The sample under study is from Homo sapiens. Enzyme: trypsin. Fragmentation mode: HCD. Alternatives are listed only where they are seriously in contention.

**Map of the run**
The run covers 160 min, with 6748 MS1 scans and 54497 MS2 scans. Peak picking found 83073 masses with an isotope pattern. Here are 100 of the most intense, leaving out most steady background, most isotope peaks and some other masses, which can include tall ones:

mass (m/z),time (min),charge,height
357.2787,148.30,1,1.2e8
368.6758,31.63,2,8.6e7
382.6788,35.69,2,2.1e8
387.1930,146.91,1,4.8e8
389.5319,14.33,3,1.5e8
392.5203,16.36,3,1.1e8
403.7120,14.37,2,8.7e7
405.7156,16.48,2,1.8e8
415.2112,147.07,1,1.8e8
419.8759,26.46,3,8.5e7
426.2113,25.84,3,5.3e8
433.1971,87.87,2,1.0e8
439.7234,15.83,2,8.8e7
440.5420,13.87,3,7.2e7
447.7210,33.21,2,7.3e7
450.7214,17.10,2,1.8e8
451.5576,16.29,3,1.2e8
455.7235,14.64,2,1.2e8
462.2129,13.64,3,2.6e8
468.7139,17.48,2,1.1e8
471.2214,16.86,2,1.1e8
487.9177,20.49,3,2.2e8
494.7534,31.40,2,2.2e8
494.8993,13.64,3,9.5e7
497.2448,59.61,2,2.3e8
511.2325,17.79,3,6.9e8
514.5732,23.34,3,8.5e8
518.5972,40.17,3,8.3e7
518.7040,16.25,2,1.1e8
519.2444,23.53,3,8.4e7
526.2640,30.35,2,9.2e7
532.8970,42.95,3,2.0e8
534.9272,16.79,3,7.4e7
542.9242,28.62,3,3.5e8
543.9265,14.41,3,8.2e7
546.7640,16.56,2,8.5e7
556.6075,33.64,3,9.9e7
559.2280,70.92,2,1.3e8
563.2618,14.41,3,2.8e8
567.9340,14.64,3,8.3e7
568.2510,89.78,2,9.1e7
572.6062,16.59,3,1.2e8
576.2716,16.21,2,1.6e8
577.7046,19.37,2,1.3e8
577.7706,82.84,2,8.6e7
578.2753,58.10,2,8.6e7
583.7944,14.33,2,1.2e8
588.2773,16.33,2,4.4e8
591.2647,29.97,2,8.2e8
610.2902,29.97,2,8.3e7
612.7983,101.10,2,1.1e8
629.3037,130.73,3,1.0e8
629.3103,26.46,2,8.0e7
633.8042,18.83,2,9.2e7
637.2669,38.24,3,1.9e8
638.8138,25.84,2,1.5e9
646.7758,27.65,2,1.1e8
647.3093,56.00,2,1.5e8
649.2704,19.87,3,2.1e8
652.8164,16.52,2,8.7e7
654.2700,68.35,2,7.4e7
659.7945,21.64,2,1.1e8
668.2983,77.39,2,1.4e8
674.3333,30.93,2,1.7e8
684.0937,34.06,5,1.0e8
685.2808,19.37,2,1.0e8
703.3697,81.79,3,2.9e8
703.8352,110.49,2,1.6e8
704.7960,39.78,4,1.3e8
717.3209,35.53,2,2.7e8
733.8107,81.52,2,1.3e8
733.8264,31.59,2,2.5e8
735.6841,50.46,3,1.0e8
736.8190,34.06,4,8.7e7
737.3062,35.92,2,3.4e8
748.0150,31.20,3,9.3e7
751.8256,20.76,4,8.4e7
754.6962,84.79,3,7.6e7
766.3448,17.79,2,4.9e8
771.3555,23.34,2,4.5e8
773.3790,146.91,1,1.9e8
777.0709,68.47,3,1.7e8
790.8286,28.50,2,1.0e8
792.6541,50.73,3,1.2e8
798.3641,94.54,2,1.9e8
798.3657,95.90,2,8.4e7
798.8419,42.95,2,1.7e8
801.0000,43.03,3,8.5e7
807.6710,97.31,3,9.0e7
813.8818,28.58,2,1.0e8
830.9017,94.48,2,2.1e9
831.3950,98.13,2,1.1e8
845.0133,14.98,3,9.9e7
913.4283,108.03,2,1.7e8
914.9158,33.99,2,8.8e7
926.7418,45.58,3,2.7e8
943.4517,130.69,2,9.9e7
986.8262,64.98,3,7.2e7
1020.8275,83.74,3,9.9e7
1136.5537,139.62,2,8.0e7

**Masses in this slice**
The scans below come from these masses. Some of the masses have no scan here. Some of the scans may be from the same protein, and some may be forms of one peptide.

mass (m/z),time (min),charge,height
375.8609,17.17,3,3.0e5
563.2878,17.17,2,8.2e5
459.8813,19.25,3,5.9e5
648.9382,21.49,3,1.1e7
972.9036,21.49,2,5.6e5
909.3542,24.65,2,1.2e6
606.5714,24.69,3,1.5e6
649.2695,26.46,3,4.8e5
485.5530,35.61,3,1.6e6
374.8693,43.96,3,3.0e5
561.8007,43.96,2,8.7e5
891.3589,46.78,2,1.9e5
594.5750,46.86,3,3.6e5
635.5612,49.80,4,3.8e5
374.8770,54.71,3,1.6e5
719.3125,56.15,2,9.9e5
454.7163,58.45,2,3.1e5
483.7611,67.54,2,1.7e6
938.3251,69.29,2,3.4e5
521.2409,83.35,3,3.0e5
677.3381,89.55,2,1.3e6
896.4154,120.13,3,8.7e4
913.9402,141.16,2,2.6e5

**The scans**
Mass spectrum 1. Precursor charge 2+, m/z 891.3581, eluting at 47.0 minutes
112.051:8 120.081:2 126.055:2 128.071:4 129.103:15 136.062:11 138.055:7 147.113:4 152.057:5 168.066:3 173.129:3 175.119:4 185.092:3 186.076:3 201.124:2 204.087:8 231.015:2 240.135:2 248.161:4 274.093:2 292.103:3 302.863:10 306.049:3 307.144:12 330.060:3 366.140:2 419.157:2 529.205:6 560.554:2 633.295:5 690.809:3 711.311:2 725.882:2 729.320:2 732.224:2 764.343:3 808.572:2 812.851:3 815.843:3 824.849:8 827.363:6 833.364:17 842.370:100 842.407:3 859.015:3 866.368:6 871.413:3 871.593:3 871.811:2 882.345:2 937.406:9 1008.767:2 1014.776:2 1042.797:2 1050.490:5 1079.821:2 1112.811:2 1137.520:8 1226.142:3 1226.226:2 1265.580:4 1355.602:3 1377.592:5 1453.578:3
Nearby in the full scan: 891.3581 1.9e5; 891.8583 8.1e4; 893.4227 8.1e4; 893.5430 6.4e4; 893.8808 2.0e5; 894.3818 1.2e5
Candidate sequences:
  S[+79.9663]SFDGASLASDKNDC[+57.0215]K (60%)
  SS[+79.9663]FDGASLASDKNDC[+57.0215]K (35%)
The peaks do not settle the modification site.
Protein: GRAM domain-containing protein 2B (GRAMD2B, Q96HH9)
Peak annotations (best match):
precursor-H3PO4^2	842.37
y1-H2O	129.10
y2	307.14
y8	937.41
y10	1137.52
y7	866.37
y12^2	633.30
b14-H3PO4	1377.59
y9	1050.49
y1	147.11
y12	1265.58
y13^2	690.81
y14^2	764.34
internal SL-CO	173.13
F immonium	120.08
precursor-H2O^2	882.35
b4-H3PO4	419.16
internal SL	201.12
b7	732.22

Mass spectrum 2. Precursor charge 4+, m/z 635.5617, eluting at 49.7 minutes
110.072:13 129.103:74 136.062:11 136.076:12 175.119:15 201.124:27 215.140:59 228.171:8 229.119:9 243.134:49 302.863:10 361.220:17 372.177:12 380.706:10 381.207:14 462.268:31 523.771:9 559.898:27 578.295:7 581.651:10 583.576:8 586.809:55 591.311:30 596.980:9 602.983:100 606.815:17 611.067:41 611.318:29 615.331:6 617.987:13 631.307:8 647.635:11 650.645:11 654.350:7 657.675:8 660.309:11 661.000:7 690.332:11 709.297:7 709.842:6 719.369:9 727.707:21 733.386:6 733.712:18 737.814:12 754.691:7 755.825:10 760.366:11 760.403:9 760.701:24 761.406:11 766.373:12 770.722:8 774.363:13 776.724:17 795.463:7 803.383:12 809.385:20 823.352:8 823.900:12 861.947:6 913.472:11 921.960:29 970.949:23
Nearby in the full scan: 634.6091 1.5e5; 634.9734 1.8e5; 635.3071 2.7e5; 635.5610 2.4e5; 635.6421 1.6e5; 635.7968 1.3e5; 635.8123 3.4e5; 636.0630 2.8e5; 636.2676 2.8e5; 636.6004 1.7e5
Candidate sequences:
  LEEVKPVVEVHHQS[+79.9663]EQETSVR (99%)
Protein: Isoform 6 of Dystonin (DST, Q03001-11)
Peak annotations:
a2	215.14
b2	243.13
precursor-H3PO4^4	611.07
y4	462.27
y5	591.31
y16-H3PO4^2	921.96
precursor-H3PO4^4 isotope	611.32
internal EV-CO	201.12
y16^2	970.95
y20^3	809.39
y3	361.22
y1	175.12
H immonium	110.07
y13-H3PO4^2	774.36
y14-H3PO4^2	823.90
b3	372.18
y19^3	766.37
y16^3	647.64
y17^3	690.33
y11-H3PO4^2	660.31
internal EV	229.12
y6	719.37
internal VK	228.17
precursor-NH3^4	631.31
y13^2	823.35
b7	795.46
y11^2	709.30
y12-H3PO4^2	709.84
b15-H3PO4^2	861.95

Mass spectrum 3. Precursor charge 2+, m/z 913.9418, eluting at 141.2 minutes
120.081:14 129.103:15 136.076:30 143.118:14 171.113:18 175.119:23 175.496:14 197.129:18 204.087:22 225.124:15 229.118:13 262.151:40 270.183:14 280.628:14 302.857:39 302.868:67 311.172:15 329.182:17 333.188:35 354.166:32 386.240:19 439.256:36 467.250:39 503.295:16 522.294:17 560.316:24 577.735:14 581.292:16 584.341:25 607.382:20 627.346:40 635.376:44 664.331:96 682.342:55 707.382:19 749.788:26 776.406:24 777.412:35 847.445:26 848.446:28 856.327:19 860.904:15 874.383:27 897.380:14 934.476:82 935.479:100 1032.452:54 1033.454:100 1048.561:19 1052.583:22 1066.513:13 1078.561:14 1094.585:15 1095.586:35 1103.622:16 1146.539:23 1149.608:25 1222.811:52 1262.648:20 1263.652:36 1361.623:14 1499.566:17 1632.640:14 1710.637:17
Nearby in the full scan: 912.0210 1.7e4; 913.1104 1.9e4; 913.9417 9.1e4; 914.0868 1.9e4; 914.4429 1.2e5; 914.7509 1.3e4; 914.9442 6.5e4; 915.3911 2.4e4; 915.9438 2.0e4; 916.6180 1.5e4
Candidate sequences:
  [-17.0265]-QIEINTISAS[+79.9663]FGGLASR (99%)
Protein: Glutathione synthetase (GSS, P48637)
Peak annotations:
b9-H2O	935.48
b6-H2O	664.33
y10-H3PO4	934.48
b6	682.34
y10	1032.45
y2	262.15
b4	467.25
a4	439.26
b7-H2O	777.41
y3	333.19
b3	354.17
y9-H3PO4 isotope	848.45
y8	874.38
y9-H3PO4	847.45
y8-H3PO4	776.41
y6	560.32
y1	175.12
y13-H3PO4	1262.65
y7	707.38
a2	197.13
internal GL	171.11
internal INT	329.18
b5	581.29
y5	503.30
internal INT-H2O	311.17
b2	225.12
F immonium	120.08
internal GL-CO	143.12

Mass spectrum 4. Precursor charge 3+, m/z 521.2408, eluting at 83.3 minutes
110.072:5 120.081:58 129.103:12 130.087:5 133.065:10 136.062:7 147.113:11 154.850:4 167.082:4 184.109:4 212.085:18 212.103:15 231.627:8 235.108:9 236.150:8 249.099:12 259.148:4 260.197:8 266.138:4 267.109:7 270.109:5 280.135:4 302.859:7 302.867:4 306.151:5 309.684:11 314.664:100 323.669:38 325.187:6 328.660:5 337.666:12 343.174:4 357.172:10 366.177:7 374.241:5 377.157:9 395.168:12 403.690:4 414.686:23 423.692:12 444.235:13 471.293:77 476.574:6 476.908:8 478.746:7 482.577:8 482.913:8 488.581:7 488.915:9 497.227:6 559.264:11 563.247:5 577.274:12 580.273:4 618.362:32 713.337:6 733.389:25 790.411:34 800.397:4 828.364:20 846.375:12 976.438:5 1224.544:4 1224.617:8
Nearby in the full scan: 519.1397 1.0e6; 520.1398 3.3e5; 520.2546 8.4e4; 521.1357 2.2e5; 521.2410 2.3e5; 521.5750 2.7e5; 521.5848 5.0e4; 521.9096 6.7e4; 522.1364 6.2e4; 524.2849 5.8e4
Candidate sequences:
  EHQIS[+79.9663]PGDFPNLK (99%)
Protein: EH domain-containing protein 3 (EHD3, Q9NZN3)
Peak annotations:
y4	471.29
F immonium	120.08
y7	790.41
y5	618.36
y6	733.39
internal PN	212.10
y8^2	444.24
b8-H3PO4	846.38
b3	395.17
b8-H3PO4^2	423.69
y1-H2O	129.10
b2-H2O	249.10
b5-H3PO4	577.27
b6-H3PO4^2	337.67
y1	147.11
y5^2	309.68
precursor-H3PO4^3 isotope	488.92
b3-H2O	377.16
y4^2	236.15
y2	260.20
precursor-H3PO4^3	488.58
b2	267.11
y9-H3PO4^2	478.75
b7-H3PO4^2	366.18
internal PNL	325.19
b9-H3PO4^2	497.23
H immonium	110.07
y1-NH3	130.09
y3	374.24
internal PGD	270.11
internal PN-CO	184.11

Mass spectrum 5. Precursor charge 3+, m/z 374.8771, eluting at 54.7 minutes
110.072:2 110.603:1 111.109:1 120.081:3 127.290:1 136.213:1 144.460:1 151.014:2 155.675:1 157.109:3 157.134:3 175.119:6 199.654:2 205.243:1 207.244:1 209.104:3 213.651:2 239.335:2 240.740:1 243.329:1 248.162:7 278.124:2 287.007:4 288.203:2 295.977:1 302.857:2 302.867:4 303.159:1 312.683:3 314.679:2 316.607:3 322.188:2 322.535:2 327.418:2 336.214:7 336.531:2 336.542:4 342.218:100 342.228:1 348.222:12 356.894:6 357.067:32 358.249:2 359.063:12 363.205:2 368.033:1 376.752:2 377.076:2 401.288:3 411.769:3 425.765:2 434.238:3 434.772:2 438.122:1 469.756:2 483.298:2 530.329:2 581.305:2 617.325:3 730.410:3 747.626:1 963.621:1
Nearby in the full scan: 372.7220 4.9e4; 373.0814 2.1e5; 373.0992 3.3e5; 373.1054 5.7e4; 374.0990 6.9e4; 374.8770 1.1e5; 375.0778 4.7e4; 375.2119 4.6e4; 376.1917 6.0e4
Candidate sequences:
  RRLS[+79.9663]ELLR (99%)
Protein: Heat shock protein HSP 90-beta (HSP90AB1, P08238)
Peak annotations:
precursor-H3PO4^3	342.22
b4-H3PO4^2	248.16
y1	175.12
y3	401.29
b2^2	157.11
b5-H3PO4^2	312.68
y2	288.20
y7-H3PO4^2	434.77
y4	530.33
b7-H3PO4^2	425.77
b3^2	213.65

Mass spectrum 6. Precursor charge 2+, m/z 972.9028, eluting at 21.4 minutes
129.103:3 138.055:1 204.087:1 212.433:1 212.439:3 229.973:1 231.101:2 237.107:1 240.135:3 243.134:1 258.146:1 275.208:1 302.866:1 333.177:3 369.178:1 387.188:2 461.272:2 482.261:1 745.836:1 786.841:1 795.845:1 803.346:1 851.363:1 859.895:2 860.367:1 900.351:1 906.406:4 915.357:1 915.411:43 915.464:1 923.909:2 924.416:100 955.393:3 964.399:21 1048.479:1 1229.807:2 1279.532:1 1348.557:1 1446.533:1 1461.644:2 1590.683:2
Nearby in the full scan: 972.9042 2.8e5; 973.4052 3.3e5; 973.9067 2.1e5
Candidate sequences:
  EKEIS[+79.9663]DDEAEEEKGEK (90%)
Protein: Heat shock protein HSP 90-beta (HSP90AB1, P08238)
Peak annotations:
y3	333.18
b2-H2O	240.14
y1-H2O	129.10
b3	387.19
y4	461.27
precursor-H3PO4^2	923.91
b4-H2O	482.26
b2	258.15
y9	1048.48
b3-H2O	369.18

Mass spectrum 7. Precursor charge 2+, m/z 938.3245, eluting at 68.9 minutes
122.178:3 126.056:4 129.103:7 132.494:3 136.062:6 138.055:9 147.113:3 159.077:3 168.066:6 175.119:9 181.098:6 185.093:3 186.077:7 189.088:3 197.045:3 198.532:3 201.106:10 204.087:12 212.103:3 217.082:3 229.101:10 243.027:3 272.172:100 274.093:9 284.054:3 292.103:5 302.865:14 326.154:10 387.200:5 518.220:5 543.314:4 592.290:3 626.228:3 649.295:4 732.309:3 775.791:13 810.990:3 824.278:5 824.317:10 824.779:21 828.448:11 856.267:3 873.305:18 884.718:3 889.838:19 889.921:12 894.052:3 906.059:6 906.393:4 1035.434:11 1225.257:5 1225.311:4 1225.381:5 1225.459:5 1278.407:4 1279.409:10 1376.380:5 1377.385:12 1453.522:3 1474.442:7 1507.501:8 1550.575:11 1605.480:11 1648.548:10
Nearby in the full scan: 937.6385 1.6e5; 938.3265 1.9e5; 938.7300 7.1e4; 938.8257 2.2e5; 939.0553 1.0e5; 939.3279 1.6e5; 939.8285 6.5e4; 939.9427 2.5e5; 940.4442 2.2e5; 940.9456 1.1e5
Candidate sequences:
  MPPPC[+57.0215]SDS[+79.9663]C[+57.0215]DFDDPR (45%)
  MPPPC[+57.0215]S[+79.9663]DSC[+57.0215]DFDDPR (40%)
The peaks do not settle the modification site.
Protein: Phospholipid-transporting ATPase IB (ATP8A2, Q9NTI2)
Peak annotations (best match):
y2	272.17
b2	229.10
a2	201.11
b3	326.15
y1	175.12
y13^2	824.28
y3	387.20
y5	649.30

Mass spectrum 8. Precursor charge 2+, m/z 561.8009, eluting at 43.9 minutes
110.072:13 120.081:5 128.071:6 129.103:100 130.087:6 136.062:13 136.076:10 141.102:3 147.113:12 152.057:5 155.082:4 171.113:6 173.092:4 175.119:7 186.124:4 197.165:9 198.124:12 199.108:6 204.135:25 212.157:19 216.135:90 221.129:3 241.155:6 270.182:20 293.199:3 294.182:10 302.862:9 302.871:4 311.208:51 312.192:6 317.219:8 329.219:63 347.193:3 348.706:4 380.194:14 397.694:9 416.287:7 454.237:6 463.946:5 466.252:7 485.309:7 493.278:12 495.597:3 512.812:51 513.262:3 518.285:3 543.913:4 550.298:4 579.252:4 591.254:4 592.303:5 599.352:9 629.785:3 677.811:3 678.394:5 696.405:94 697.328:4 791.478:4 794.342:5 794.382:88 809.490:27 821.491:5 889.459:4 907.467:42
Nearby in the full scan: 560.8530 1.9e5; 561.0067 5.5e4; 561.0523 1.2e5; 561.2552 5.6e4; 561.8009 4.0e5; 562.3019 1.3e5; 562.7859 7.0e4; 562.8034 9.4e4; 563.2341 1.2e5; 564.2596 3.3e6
Candidate sequences:
  SKLPNS[+79.9663]VLGK (99%)
Protein: EH domain-containing protein 3 (EHD3, Q9NZN3) (or a close relative)
Peak annotations:
y1-H2O	129.10
y7-H3PO4	696.41
b2	216.14
y7	794.38
b3	329.22
b3-H2O	311.21
precursor-H3PO4^2	512.81
y8	907.47
y8-H3PO4	809.49
y2	204.14
internal VLG	270.18
y1	147.11
b2-H2O	198.12
y6-H3PO4	599.35
y7^2	397.69
y3	317.22
y4	416.29
y5-H3PO4	485.31
y1-NH3	130.09
y8^2	454.24
b3-NH3	312.19
b2-NH3	199.11
internal LG	171.11
b8-H3PO4	821.49
internal PNS[+79.9663]VL	591.25
y6	697.33
y8-H2O	889.46
y7-H3PO4^2	348.71
y2-H2O	186.12
y9^2	518.29

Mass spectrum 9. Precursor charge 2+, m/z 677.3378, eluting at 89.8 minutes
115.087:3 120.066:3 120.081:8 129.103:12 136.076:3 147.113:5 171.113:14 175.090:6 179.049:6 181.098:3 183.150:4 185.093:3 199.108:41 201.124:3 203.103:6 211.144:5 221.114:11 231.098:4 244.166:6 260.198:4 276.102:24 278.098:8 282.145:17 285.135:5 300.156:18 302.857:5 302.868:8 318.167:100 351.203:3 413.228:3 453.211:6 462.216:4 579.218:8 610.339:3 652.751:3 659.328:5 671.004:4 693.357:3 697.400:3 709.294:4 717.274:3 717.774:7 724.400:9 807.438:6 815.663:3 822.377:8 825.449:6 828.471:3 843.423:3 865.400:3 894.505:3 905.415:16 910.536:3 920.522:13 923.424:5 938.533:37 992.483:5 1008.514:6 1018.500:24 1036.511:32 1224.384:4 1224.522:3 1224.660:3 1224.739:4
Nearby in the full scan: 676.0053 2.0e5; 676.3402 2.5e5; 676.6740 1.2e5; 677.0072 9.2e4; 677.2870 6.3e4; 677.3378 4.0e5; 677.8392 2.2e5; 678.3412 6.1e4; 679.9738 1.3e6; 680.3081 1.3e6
Candidate sequences:
  KLS[+79.9663]GDQITLPTT (99%)
Protein: Receptor-binding cancer antigen expressed on SiSo cells (EBAG9, O00559)
Peak annotations:
y3	318.17
internal PT	199.11
b9-H3PO4	938.53
b9	1036.51
b9-H2O	1018.50
y3-H2O	300.16
b8-H2O	905.42
internal PT-CO	171.11
y2	221.11
b7-H3PO4	724.40
b7	822.38
b8-H2O^2	453.21
b8-H3PO4	825.45
y2-H2O	203.10
a9	1008.51
b8	923.42
internal LP	211.14
internal LP-CO	183.15
b6	709.29
b8^2	462.22
internal PT-H2O	181.10
y1	120.07
b8-H3PO4^2	413.23

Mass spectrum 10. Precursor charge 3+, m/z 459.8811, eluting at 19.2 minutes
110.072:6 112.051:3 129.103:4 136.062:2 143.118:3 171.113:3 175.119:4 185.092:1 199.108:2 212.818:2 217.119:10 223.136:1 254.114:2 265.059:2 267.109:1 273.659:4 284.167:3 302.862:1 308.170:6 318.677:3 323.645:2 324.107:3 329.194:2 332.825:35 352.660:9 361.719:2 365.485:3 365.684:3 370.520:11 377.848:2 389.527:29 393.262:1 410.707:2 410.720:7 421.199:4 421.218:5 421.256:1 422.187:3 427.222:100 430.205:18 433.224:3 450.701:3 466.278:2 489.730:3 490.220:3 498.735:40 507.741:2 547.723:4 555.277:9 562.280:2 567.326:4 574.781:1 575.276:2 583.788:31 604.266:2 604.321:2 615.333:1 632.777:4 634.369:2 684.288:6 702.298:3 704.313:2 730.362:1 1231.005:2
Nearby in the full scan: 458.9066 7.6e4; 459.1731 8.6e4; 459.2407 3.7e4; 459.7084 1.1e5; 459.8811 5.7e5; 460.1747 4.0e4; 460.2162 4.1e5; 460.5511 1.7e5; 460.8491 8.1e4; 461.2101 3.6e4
Candidate sequences:
  LGIHEDS[+79.9663]TNRR (95%)
  LGIHEDST[+79.9663]NRR (5%)
The peaks do not settle the modification site.
Protein: Heat shock protein HSP 90-beta (HSP90AB1, P08238)
Peak annotations (best match):
precursor-H3PO4^3	427.22
y8-H3PO4^2	498.74
y10-H3PO4^2	583.79
y7-H3PO4^2	430.21
y9-H3PO4^2	555.28
H immonium	110.07
y5-H3PO4^2	308.17
y10^2	632.78
y8^2	547.72
y1	175.12
y4^2	273.66
b2	171.11
y6-H3PO4^2	365.68
a2	143.12
y8^3	365.49
y10^3	422.19
y9^2	604.27
y6-H3PO4	730.36
internal HE	267.11
b4	421.26
y3^2	223.14
a4	393.26
y5-H3PO4	615.33

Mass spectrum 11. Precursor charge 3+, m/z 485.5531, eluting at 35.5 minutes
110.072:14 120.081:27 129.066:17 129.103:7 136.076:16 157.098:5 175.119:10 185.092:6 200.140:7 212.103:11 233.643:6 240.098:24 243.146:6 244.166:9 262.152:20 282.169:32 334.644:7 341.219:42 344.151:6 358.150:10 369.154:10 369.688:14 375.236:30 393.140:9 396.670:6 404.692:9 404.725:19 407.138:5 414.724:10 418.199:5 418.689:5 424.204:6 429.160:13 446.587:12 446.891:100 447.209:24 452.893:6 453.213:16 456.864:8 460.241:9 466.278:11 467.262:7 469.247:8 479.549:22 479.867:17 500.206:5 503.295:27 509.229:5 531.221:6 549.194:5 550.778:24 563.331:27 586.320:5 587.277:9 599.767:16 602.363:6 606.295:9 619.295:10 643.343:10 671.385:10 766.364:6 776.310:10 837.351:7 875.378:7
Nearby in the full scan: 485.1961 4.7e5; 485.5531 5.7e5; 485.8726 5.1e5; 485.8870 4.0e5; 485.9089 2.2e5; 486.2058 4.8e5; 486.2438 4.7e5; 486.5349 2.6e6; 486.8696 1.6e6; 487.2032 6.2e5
Candidate sequences:
  QQYEHS[+79.9663]VQISR (99%)
Protein: SEC14-like protein 2 (SEC14L2, O76054)
Peak annotations:
internal VQI	341.22
y3	375.24
y4	503.30
b2-NH3	240.10
y9-H3PO4^2	550.78
precursor-H2O^3	479.55
y2	262.15
y7-H3PO4^2	404.73
y9^2	599.77
Y immonium	136.08
H immonium	110.07
y6-H3PO4	671.39
y1	175.12
y8-H3PO4^2	469.25
b5-H2O^2	334.64
b4-H2O	531.22
precursor-H3PO4^3	452.89
y4-H2O^2	243.15
y5	602.36
y8-H2O^2	509.23

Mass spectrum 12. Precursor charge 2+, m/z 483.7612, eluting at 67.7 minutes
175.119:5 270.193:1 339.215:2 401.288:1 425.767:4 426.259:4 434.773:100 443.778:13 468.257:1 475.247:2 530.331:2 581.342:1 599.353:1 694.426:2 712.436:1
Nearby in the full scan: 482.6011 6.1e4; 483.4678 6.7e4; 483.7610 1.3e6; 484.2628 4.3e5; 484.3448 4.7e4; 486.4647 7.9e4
Against scan 5, this peptide measures about 156.10 Da lighter. Recurring here: that scan's y1, y3 and y4.
Candidate sequences:
  RLS[+79.9663]ELLR (99%)
Protein: Heat shock protein HSP 90-beta (HSP90AB1, P08238) (or a close relative)
Peak annotations:
precursor-H3PO4^2	434.77
y1	175.12
b6-H3PO4	694.43
y4	530.33
b3-H3PO4	339.22
precursor-NH3^2	475.25
y6-H3PO4	712.44
b2	270.19
b5-H3PO4	581.34
y5-H3PO4	599.35
b4-H3PO4	468.26
y3	401.29

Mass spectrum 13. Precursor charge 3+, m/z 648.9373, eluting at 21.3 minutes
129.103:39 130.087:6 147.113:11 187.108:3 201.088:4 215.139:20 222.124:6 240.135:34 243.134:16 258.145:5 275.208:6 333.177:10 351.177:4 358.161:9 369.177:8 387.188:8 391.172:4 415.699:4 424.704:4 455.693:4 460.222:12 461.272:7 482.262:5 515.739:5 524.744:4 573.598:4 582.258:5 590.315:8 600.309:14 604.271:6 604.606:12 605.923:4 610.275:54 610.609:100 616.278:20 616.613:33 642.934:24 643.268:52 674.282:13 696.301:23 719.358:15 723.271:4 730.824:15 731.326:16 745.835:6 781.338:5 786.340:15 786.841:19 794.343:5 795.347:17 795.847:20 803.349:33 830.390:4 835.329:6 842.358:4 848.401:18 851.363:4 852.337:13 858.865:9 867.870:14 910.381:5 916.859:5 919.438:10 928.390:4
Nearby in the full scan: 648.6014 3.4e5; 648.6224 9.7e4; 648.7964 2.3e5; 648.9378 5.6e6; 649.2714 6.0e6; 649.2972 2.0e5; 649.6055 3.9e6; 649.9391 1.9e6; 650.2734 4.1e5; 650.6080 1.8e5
Same neutral mass as scan 6, in a different charge state and at about the same time. Recurring here: that scan's b2, b3, y3 and y4.
Candidate sequences:
  EKEIS[+79.9663]DDEAEEEKGEK (99%)
Protein: Heat shock protein HSP 90-beta (HSP90AB1, P08238)
Peak annotations:
precursor-NH3^3	643.27
y1-H2O	129.10
b2-H2O	240.14
precursor-H3PO4^3 isotope	616.61
precursor-H2O^3	642.93
internal EI-CO	215.14
precursor-H3PO4^3	616.28
y14-H3PO4^2 isotope	795.85
b14-H3PO4^2 isotope	786.84
y7	848.40
y14-H3PO4^2	795.35
y13-H3PO4^2 isotope	731.33
internal EI	243.13
y6	719.36
b14-H3PO4^2	786.34
y13-H3PO4^2	730.82
y12-H3PO4^2	674.28
y8^2	460.22
y1	147.11
y8	919.44
y3	333.18
b3-H2O	369.18
b3	387.19
y5	590.32
y4	461.27
y1-NH3	130.09
b14^2	835.33
b4-H2O	482.26
y9-H2O^2	515.74
b2	258.15
y10^2	582.26
y12^2	723.27
y6-H2O^2	351.18
y7^2	424.70
internal EA	201.09
y9^2	524.74
b8-H3PO4	928.39
y15^3	605.92
y7-H2O^2	415.70
y7-H2O	830.39

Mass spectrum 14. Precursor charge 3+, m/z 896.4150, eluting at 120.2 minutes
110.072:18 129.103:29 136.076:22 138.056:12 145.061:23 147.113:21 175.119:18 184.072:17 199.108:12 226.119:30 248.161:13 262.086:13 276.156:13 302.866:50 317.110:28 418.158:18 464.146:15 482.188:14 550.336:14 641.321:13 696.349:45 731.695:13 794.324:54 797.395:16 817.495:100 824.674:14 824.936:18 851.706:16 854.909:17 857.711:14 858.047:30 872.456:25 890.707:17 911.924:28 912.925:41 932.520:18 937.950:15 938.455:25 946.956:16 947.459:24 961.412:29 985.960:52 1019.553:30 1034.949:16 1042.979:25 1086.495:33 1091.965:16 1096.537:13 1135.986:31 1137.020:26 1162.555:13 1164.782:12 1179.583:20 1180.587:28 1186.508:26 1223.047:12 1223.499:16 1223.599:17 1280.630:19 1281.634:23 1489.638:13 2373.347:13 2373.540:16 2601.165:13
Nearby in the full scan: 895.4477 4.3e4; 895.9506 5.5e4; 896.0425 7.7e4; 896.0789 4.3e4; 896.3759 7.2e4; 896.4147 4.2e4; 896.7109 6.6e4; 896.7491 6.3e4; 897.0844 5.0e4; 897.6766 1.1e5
Candidate sequences:
  YNS[+79.9663]HLVPEDGTLTC[+57.0215]SDPGIYVLR selected as M+1 (90%)
Protein: SEC14-like protein 2 (SEC14L2, O76054)
Peak annotations:
y7	817.50
b6	794.32
b6-H3PO4	696.35
y9	1019.55
y10 isotope	1180.59
y17-H2O^2 isotope	938.46
y17^2 isotope	947.46
y11 isotope	1281.63
Y immonium	136.08
y10	1179.58
y11	1280.63
y8	932.52
H immonium	110.07
y1	175.12
y17^2	946.96
y17-H2O^2	937.95
internal TC[+57.0215]SD	464.15
y4	550.34
y10-NH3	1162.56
b13-H2O	1489.64

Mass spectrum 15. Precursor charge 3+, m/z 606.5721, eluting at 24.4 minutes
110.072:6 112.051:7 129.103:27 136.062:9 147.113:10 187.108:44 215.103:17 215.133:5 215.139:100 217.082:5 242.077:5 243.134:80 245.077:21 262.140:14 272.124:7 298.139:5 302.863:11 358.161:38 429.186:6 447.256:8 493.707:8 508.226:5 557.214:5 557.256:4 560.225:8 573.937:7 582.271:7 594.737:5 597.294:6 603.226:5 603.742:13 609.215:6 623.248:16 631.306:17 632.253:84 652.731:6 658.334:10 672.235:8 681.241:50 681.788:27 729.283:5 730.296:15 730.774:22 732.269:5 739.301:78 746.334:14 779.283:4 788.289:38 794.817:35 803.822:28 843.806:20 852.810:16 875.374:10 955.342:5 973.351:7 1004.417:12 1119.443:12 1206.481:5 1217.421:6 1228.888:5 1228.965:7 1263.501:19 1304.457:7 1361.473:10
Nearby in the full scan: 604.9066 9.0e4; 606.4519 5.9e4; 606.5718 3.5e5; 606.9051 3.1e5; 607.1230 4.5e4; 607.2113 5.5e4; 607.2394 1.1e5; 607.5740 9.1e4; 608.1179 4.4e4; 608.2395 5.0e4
Candidate sequences:
  IEDVGSDEEDDS[+79.9663]GKDK (99%)
Protein: Heat shock protein HSP 90-beta (HSP90AB1, P08238) (or a close relative)
Peak annotations:
a2	215.14
y12-H3PO4^2	632.25
b2	243.13
y14-H3PO4^2	739.30
y12^2	681.24
y3-NH3^2	187.11
b3	358.16
y14^2	788.29
y15-H3PO4^2	803.82
y1-H2O	129.10
y13-H3PO4^2	681.79
y13^2	730.77
internal ED	245.08
y15-H2O^2	843.81
y12-H3PO4	1263.50
internal DV	215.10
y6-H3PO4	631.31
y15^2	852.81
y7-H3PO4	746.33
y2	262.14
y11-H3PO4^2	603.74
y10-H3PO4	1119.44
y9-H3PO4	1004.42
y8-H3PO4	875.37
y12	1361.47
y1	147.11
y10-H3PO4^2	560.23
y12-H2O^2	672.24
y4	447.26
internal DVG	272.12
y8	973.35
y11	1304.46
y11^2	652.73
y10	1217.42
y10^2	609.22
y8-H2O	955.34
y6	729.28
y11-H3PO4	1206.48
internal ED-CO	217.08
y14-H2O^2	779.28

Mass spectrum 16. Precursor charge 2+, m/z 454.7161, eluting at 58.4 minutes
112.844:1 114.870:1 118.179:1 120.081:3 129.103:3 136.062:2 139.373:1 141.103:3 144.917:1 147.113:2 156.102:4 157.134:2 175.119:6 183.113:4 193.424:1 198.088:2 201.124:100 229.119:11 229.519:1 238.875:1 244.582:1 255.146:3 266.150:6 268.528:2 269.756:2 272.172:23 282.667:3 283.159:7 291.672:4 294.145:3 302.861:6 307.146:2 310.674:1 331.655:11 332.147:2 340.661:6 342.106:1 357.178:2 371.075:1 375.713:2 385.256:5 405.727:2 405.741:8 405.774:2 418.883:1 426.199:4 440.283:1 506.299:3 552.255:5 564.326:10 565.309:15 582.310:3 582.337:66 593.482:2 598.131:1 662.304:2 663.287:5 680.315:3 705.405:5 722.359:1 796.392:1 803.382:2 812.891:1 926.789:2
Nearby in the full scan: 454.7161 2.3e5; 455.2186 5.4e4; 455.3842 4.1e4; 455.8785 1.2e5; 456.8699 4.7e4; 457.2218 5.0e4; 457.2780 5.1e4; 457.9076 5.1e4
Candidate sequences:
  DIQS[+79.9663]LPR (99%)
Protein: EH domain-containing protein 3 (EHD3, Q9NZN3) (or a close relative)
Peak annotations:
a2	201.12
y5-H3PO4	582.34
y2	272.17
b2	229.12
y5-H2O^2	331.66
y1	175.12
y5^2	340.66
y5-NH3	663.29
y4	552.26
y3	385.26
y5-H3PO4^2	291.67
b4-H3PO4	426.20
y2-NH3	255.15
y5	680.32
precursor-H3PO4^2	405.73
y5-NH3^2	332.15
y5-H2O	662.30
b3	357.18

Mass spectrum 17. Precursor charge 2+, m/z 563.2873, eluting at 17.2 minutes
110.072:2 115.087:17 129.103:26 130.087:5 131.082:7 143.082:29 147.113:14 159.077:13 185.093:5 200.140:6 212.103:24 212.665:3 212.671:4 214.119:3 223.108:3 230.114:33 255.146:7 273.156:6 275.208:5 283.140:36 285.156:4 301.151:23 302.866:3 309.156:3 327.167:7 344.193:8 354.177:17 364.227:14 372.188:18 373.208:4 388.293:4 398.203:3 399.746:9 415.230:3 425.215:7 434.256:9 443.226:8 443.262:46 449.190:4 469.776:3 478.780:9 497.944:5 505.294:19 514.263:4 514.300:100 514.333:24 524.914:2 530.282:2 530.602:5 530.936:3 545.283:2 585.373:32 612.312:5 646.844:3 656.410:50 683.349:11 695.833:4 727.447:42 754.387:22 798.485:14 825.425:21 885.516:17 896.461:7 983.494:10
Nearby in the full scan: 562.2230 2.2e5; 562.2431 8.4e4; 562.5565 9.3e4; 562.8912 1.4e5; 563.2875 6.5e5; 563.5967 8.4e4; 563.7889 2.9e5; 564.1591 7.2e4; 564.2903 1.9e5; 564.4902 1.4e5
Candidate sequences:
  AASAAAAGS[+79.9663]LKK (99%)
Protein: Protein ELFN1 (ELFN1, P0C7U0)
Peak annotations:
precursor-H3PO4^2	514.30
y7-H3PO4	656.41
y10-H3PO4^2	443.26
y8-H3PO4	727.45
b4-H2O	283.14
b3	230.11
y6-H3PO4	585.37
b2	143.08
y1-H2O	129.10
y5-H3PO4	514.33
b3-H2O	212.10
b4	301.15
y7	754.39
y8	825.43
b5	372.19
y10-H3PO4	885.52
a2	115.09
b5-H2O	354.18
y1	147.11
y8-H3PO4^2	364.23
y9-H3PO4	798.49
internal AS	159.08
y6	683.35
y10	983.49
y11-H3PO4^2	478.78
y9-H3PO4^2	399.75
a5	344.19
b6	443.23
b6-H2O	425.22
y9	896.46
internal AS-CO	131.08
a4	273.16
y1-NH3	130.09
y2	275.21
y5	612.31
internal AAAA	285.16
b7	514.26
y3	388.29
a6	415.23
internal AAA	214.12

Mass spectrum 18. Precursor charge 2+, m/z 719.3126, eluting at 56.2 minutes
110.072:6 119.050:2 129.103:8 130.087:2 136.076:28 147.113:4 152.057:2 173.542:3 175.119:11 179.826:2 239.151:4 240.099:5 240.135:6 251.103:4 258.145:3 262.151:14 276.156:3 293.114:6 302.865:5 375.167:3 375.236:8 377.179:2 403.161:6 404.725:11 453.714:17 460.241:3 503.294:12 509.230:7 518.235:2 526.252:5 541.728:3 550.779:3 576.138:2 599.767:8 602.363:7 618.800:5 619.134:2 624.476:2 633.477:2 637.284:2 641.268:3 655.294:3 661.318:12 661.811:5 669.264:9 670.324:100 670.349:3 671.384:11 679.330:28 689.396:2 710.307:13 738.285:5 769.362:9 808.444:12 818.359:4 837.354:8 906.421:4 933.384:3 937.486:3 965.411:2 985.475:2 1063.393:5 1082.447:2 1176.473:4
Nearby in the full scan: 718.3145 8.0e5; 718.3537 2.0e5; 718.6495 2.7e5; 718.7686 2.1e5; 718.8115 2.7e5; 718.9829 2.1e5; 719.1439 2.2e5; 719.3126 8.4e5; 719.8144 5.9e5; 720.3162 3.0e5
Compared with scan 11, the neutral mass is about 17.03 Da lighter. Recurring here: that scan's y1, y2, y3, y4, y5 and y9^2.
Candidate sequences:
  [-17.0265]-QQYEHS[+79.9663]VQISR (99%)
Protein: SEC14-like protein 2 (SEC14L2, O76054)
Peak annotations:
precursor-H3PO4^2	670.32
Y immonium	136.08
y7^2	453.71
y2	262.15
precursor-H2O^2	710.31
y7-H3PO4	808.44
y4	503.29
y6-H3PO4	671.38
y1	175.12
y7-H3PO4^2	404.73
y6	769.36
b5	669.26
b7-H3PO4	837.35
y3	375.24
y9^2	599.77
y5	602.36
y8-H2O^2	509.23
H immonium	110.07
internal YE	293.11
b3	403.16
b6-H3PO4	738.29
b2	240.10
b8	1063.39
y7	906.42
b9	1176.47
a5	641.27
a3	375.17
y9-H3PO4^2	550.78
y8-H3PO4	937.49
y8^2	518.24
b8-H3PO4	965.41

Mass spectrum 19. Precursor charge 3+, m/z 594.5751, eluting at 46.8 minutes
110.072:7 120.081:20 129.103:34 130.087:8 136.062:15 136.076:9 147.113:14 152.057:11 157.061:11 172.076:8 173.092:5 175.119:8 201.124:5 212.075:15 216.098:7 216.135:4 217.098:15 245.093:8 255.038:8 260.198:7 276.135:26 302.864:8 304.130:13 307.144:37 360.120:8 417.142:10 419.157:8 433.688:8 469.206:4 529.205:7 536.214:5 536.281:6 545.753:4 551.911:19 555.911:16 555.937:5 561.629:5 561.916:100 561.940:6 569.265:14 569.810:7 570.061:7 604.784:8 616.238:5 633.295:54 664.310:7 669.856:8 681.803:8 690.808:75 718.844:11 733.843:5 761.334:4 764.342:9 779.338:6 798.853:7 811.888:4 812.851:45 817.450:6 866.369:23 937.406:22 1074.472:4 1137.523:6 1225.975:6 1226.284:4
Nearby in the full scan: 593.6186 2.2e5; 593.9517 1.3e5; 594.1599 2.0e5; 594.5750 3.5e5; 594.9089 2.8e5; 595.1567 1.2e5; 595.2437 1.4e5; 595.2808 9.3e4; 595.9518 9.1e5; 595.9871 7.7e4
Candidate sequences:
  SS[+79.9663]FDGASLASDKNDC[+57.0215]K (80%)
  S[+79.9663]SFDGASLASDKNDC[+57.0215]K (15%)
The peaks do not settle the modification site.
Protein: GRAM domain-containing protein 2B (GRAMD2B, Q96HH9)
Peak annotations (best match):
precursor-H3PO4^3	561.92
y13^2	690.81
y12^2	633.30
y2	307.14
y1-H2O	129.10
y7	866.37
y8	937.41
F immonium	120.08
y10^2	569.27
y1	147.11
b3-H3PO4	304.13
b2-H3PO4	157.06
y14^2	764.34
y13-H2O^2	681.80
y7^2	433.69
b2	255.04
b4-H3PO4	419.16
y1-NH3	130.09
y11^2	604.78
internal GAS	216.10
y15-H3PO4^2	798.85
y5	664.31
y6	779.34
y10	1137.52
y4	536.21
internal SL	201.12
y8^2	469.21

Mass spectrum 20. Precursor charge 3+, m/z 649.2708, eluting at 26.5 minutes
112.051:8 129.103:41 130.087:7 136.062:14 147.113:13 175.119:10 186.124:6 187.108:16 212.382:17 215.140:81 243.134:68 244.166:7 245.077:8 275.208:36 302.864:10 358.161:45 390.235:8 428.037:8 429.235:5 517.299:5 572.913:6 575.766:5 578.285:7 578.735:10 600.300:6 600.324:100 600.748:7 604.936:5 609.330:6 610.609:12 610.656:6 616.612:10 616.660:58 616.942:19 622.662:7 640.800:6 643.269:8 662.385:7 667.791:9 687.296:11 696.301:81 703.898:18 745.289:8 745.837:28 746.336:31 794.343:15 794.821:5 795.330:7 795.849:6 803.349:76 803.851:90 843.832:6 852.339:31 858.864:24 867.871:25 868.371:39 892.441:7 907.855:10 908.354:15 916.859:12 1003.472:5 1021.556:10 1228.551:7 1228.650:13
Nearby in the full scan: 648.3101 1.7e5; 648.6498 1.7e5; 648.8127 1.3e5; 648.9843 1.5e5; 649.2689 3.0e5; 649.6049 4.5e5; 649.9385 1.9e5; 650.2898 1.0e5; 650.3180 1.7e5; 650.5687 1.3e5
Against scan 15, this peptide measures about 128.10 Da heavier. Recurring here: scan 15's b2, b3 and y1. Shifted by that mass, divided by the ion's charge: that scan's y2 to 390.24 (y3 here), y12^2 to 745.29 (y13^2 here), y13^2 to 794.82 (y14^2 here), y14^2 to 852.34 (y15^2 here), y15^2 to 916.86 (y16^2 here).
Candidate sequences:
  IEDVGS[+79.9663]DEEDDSGKDKK (99%)
Protein: Heat shock protein HSP 90-beta (HSP90AB1, P08238) (or a close relative)
Peak annotations:
y15-H3PO4^2 isotope	803.85
a2	215.14
y13-H3PO4^2	696.30
y15-H3PO4^2	803.35
b2	243.13
b3	358.16
y1-H2O	129.10
y16-H3PO4^2 isotope	868.37
y2	275.21
y14-H3PO4^2 isotope	746.34
y15^2	852.34
y14-H3PO4^2	745.84
y16-H3PO4^2	867.87
precursor-H3PO4^3 isotope	616.94
y3-NH3^2	187.11
y16-NH3^2	908.35
y1	147.11
y16^2	916.86
precursor-H3PO4^3	616.61
y16-H2O^2	907.86
y12-H3PO4^2	667.79
precursor-H2O^3	643.27
internal ED	245.08
y13^2	745.29
y3	390.24
y8	892.44
y1-NH3	130.09
y14^2 isotope	795.33
y6	662.39
y15-NH3^2	843.83
internal GK	186.12
y14^2	794.82
y10^2	575.77
y9-H2O	1003.47

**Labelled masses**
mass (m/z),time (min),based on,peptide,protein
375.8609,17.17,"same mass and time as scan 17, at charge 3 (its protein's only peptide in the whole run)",AASAAAAGS[+79.9663]LKK,ELFN1 (rests on one peptide)
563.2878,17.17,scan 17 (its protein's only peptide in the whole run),AASAAAAGS[+79.9663]LKK,ELFN1 (rests on one peptide)
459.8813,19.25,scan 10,LGIHEDS[+79.9663]TNRR (site uncertain),HSP90AB1
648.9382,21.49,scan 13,EKEIS[+79.9663]DDEAEEEKGEK,HSP90AB1
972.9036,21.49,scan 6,EKEIS[+79.9663]DDEAEEEKGEK,HSP90AB1
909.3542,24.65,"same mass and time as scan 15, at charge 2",IEDVGSDEEDDS[+79.9663]GKDK,HSP90AB1 (or a close relative)
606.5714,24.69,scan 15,IEDVGSDEEDDS[+79.9663]GKDK,HSP90AB1 (or a close relative)
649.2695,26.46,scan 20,IEDVGS[+79.9663]DEEDDSGKDKK,HSP90AB1 (or a close relative)
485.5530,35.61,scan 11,QQYEHS[+79.9663]VQISR,SEC14L2
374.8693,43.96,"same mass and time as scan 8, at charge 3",SKLPNS[+79.9663]VLGK,EHD3 (or a close relative)
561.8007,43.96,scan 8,SKLPNS[+79.9663]VLGK,EHD3 (or a close relative)
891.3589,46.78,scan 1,S[+79.9663]SFDGASLASDKNDC[+57.0215]K (site uncertain),GRAMD2B
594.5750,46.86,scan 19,SS[+79.9663]FDGASLASDKNDC[+57.0215]K (site uncertain),GRAMD2B
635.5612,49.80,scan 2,LEEVKPVVEVHHQS[+79.9663]EQETSVR,DST
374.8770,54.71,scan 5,RRLS[+79.9663]ELLR,HSP90AB1
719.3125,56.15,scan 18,[-17.0265]-QQYEHS[+79.9663]VQISR,SEC14L2
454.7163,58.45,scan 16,DIQS[+79.9663]LPR,EHD3 (or a close relative)
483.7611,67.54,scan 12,RLS[+79.9663]ELLR,HSP90AB1 (or a close relative)
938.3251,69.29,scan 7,MPPPC[+57.0215]SDS[+79.9663]C[+57.0215]DFDDPR (site uncertain),ATP8A2
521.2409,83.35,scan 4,EHQIS[+79.9663]PGDFPNLK,EHD3
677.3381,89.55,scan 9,KLS[+79.9663]GDQITLPTT,EBAG9
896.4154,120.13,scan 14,YNS[+79.9663]HLVPEDGTLTC[+57.0215]SDPGIYVLR selected as M+1,SEC14L2
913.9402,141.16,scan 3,[-17.0265]-QIEINTISAS[+79.9663]FGGLASR,GSS

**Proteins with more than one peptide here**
- Scans 4, 8 and 16: 3 peptides of EH domain-containing protein 3 (EHD3, Q9NZN3). These scans cover residues 281-287, 345-357 and 474-483 of its 535 residues. 2 of the peptides could also come from a close relative.
- Scans 5, 6, 10, 12, 13, 15 and 20: 6 peptides of Heat shock protein HSP 90-beta (HSP90AB1, P08238). These scans cover residues 222-237, 250-266 and 439-456 of its 724 residues. 3 of the peptides could also come from a close relative.
- Scans 11, 14 and 18: 2 peptides of SEC14-like protein 2 (SEC14L2, O76054). These scans cover residues 276-286 and 342-364 of its 403 residues.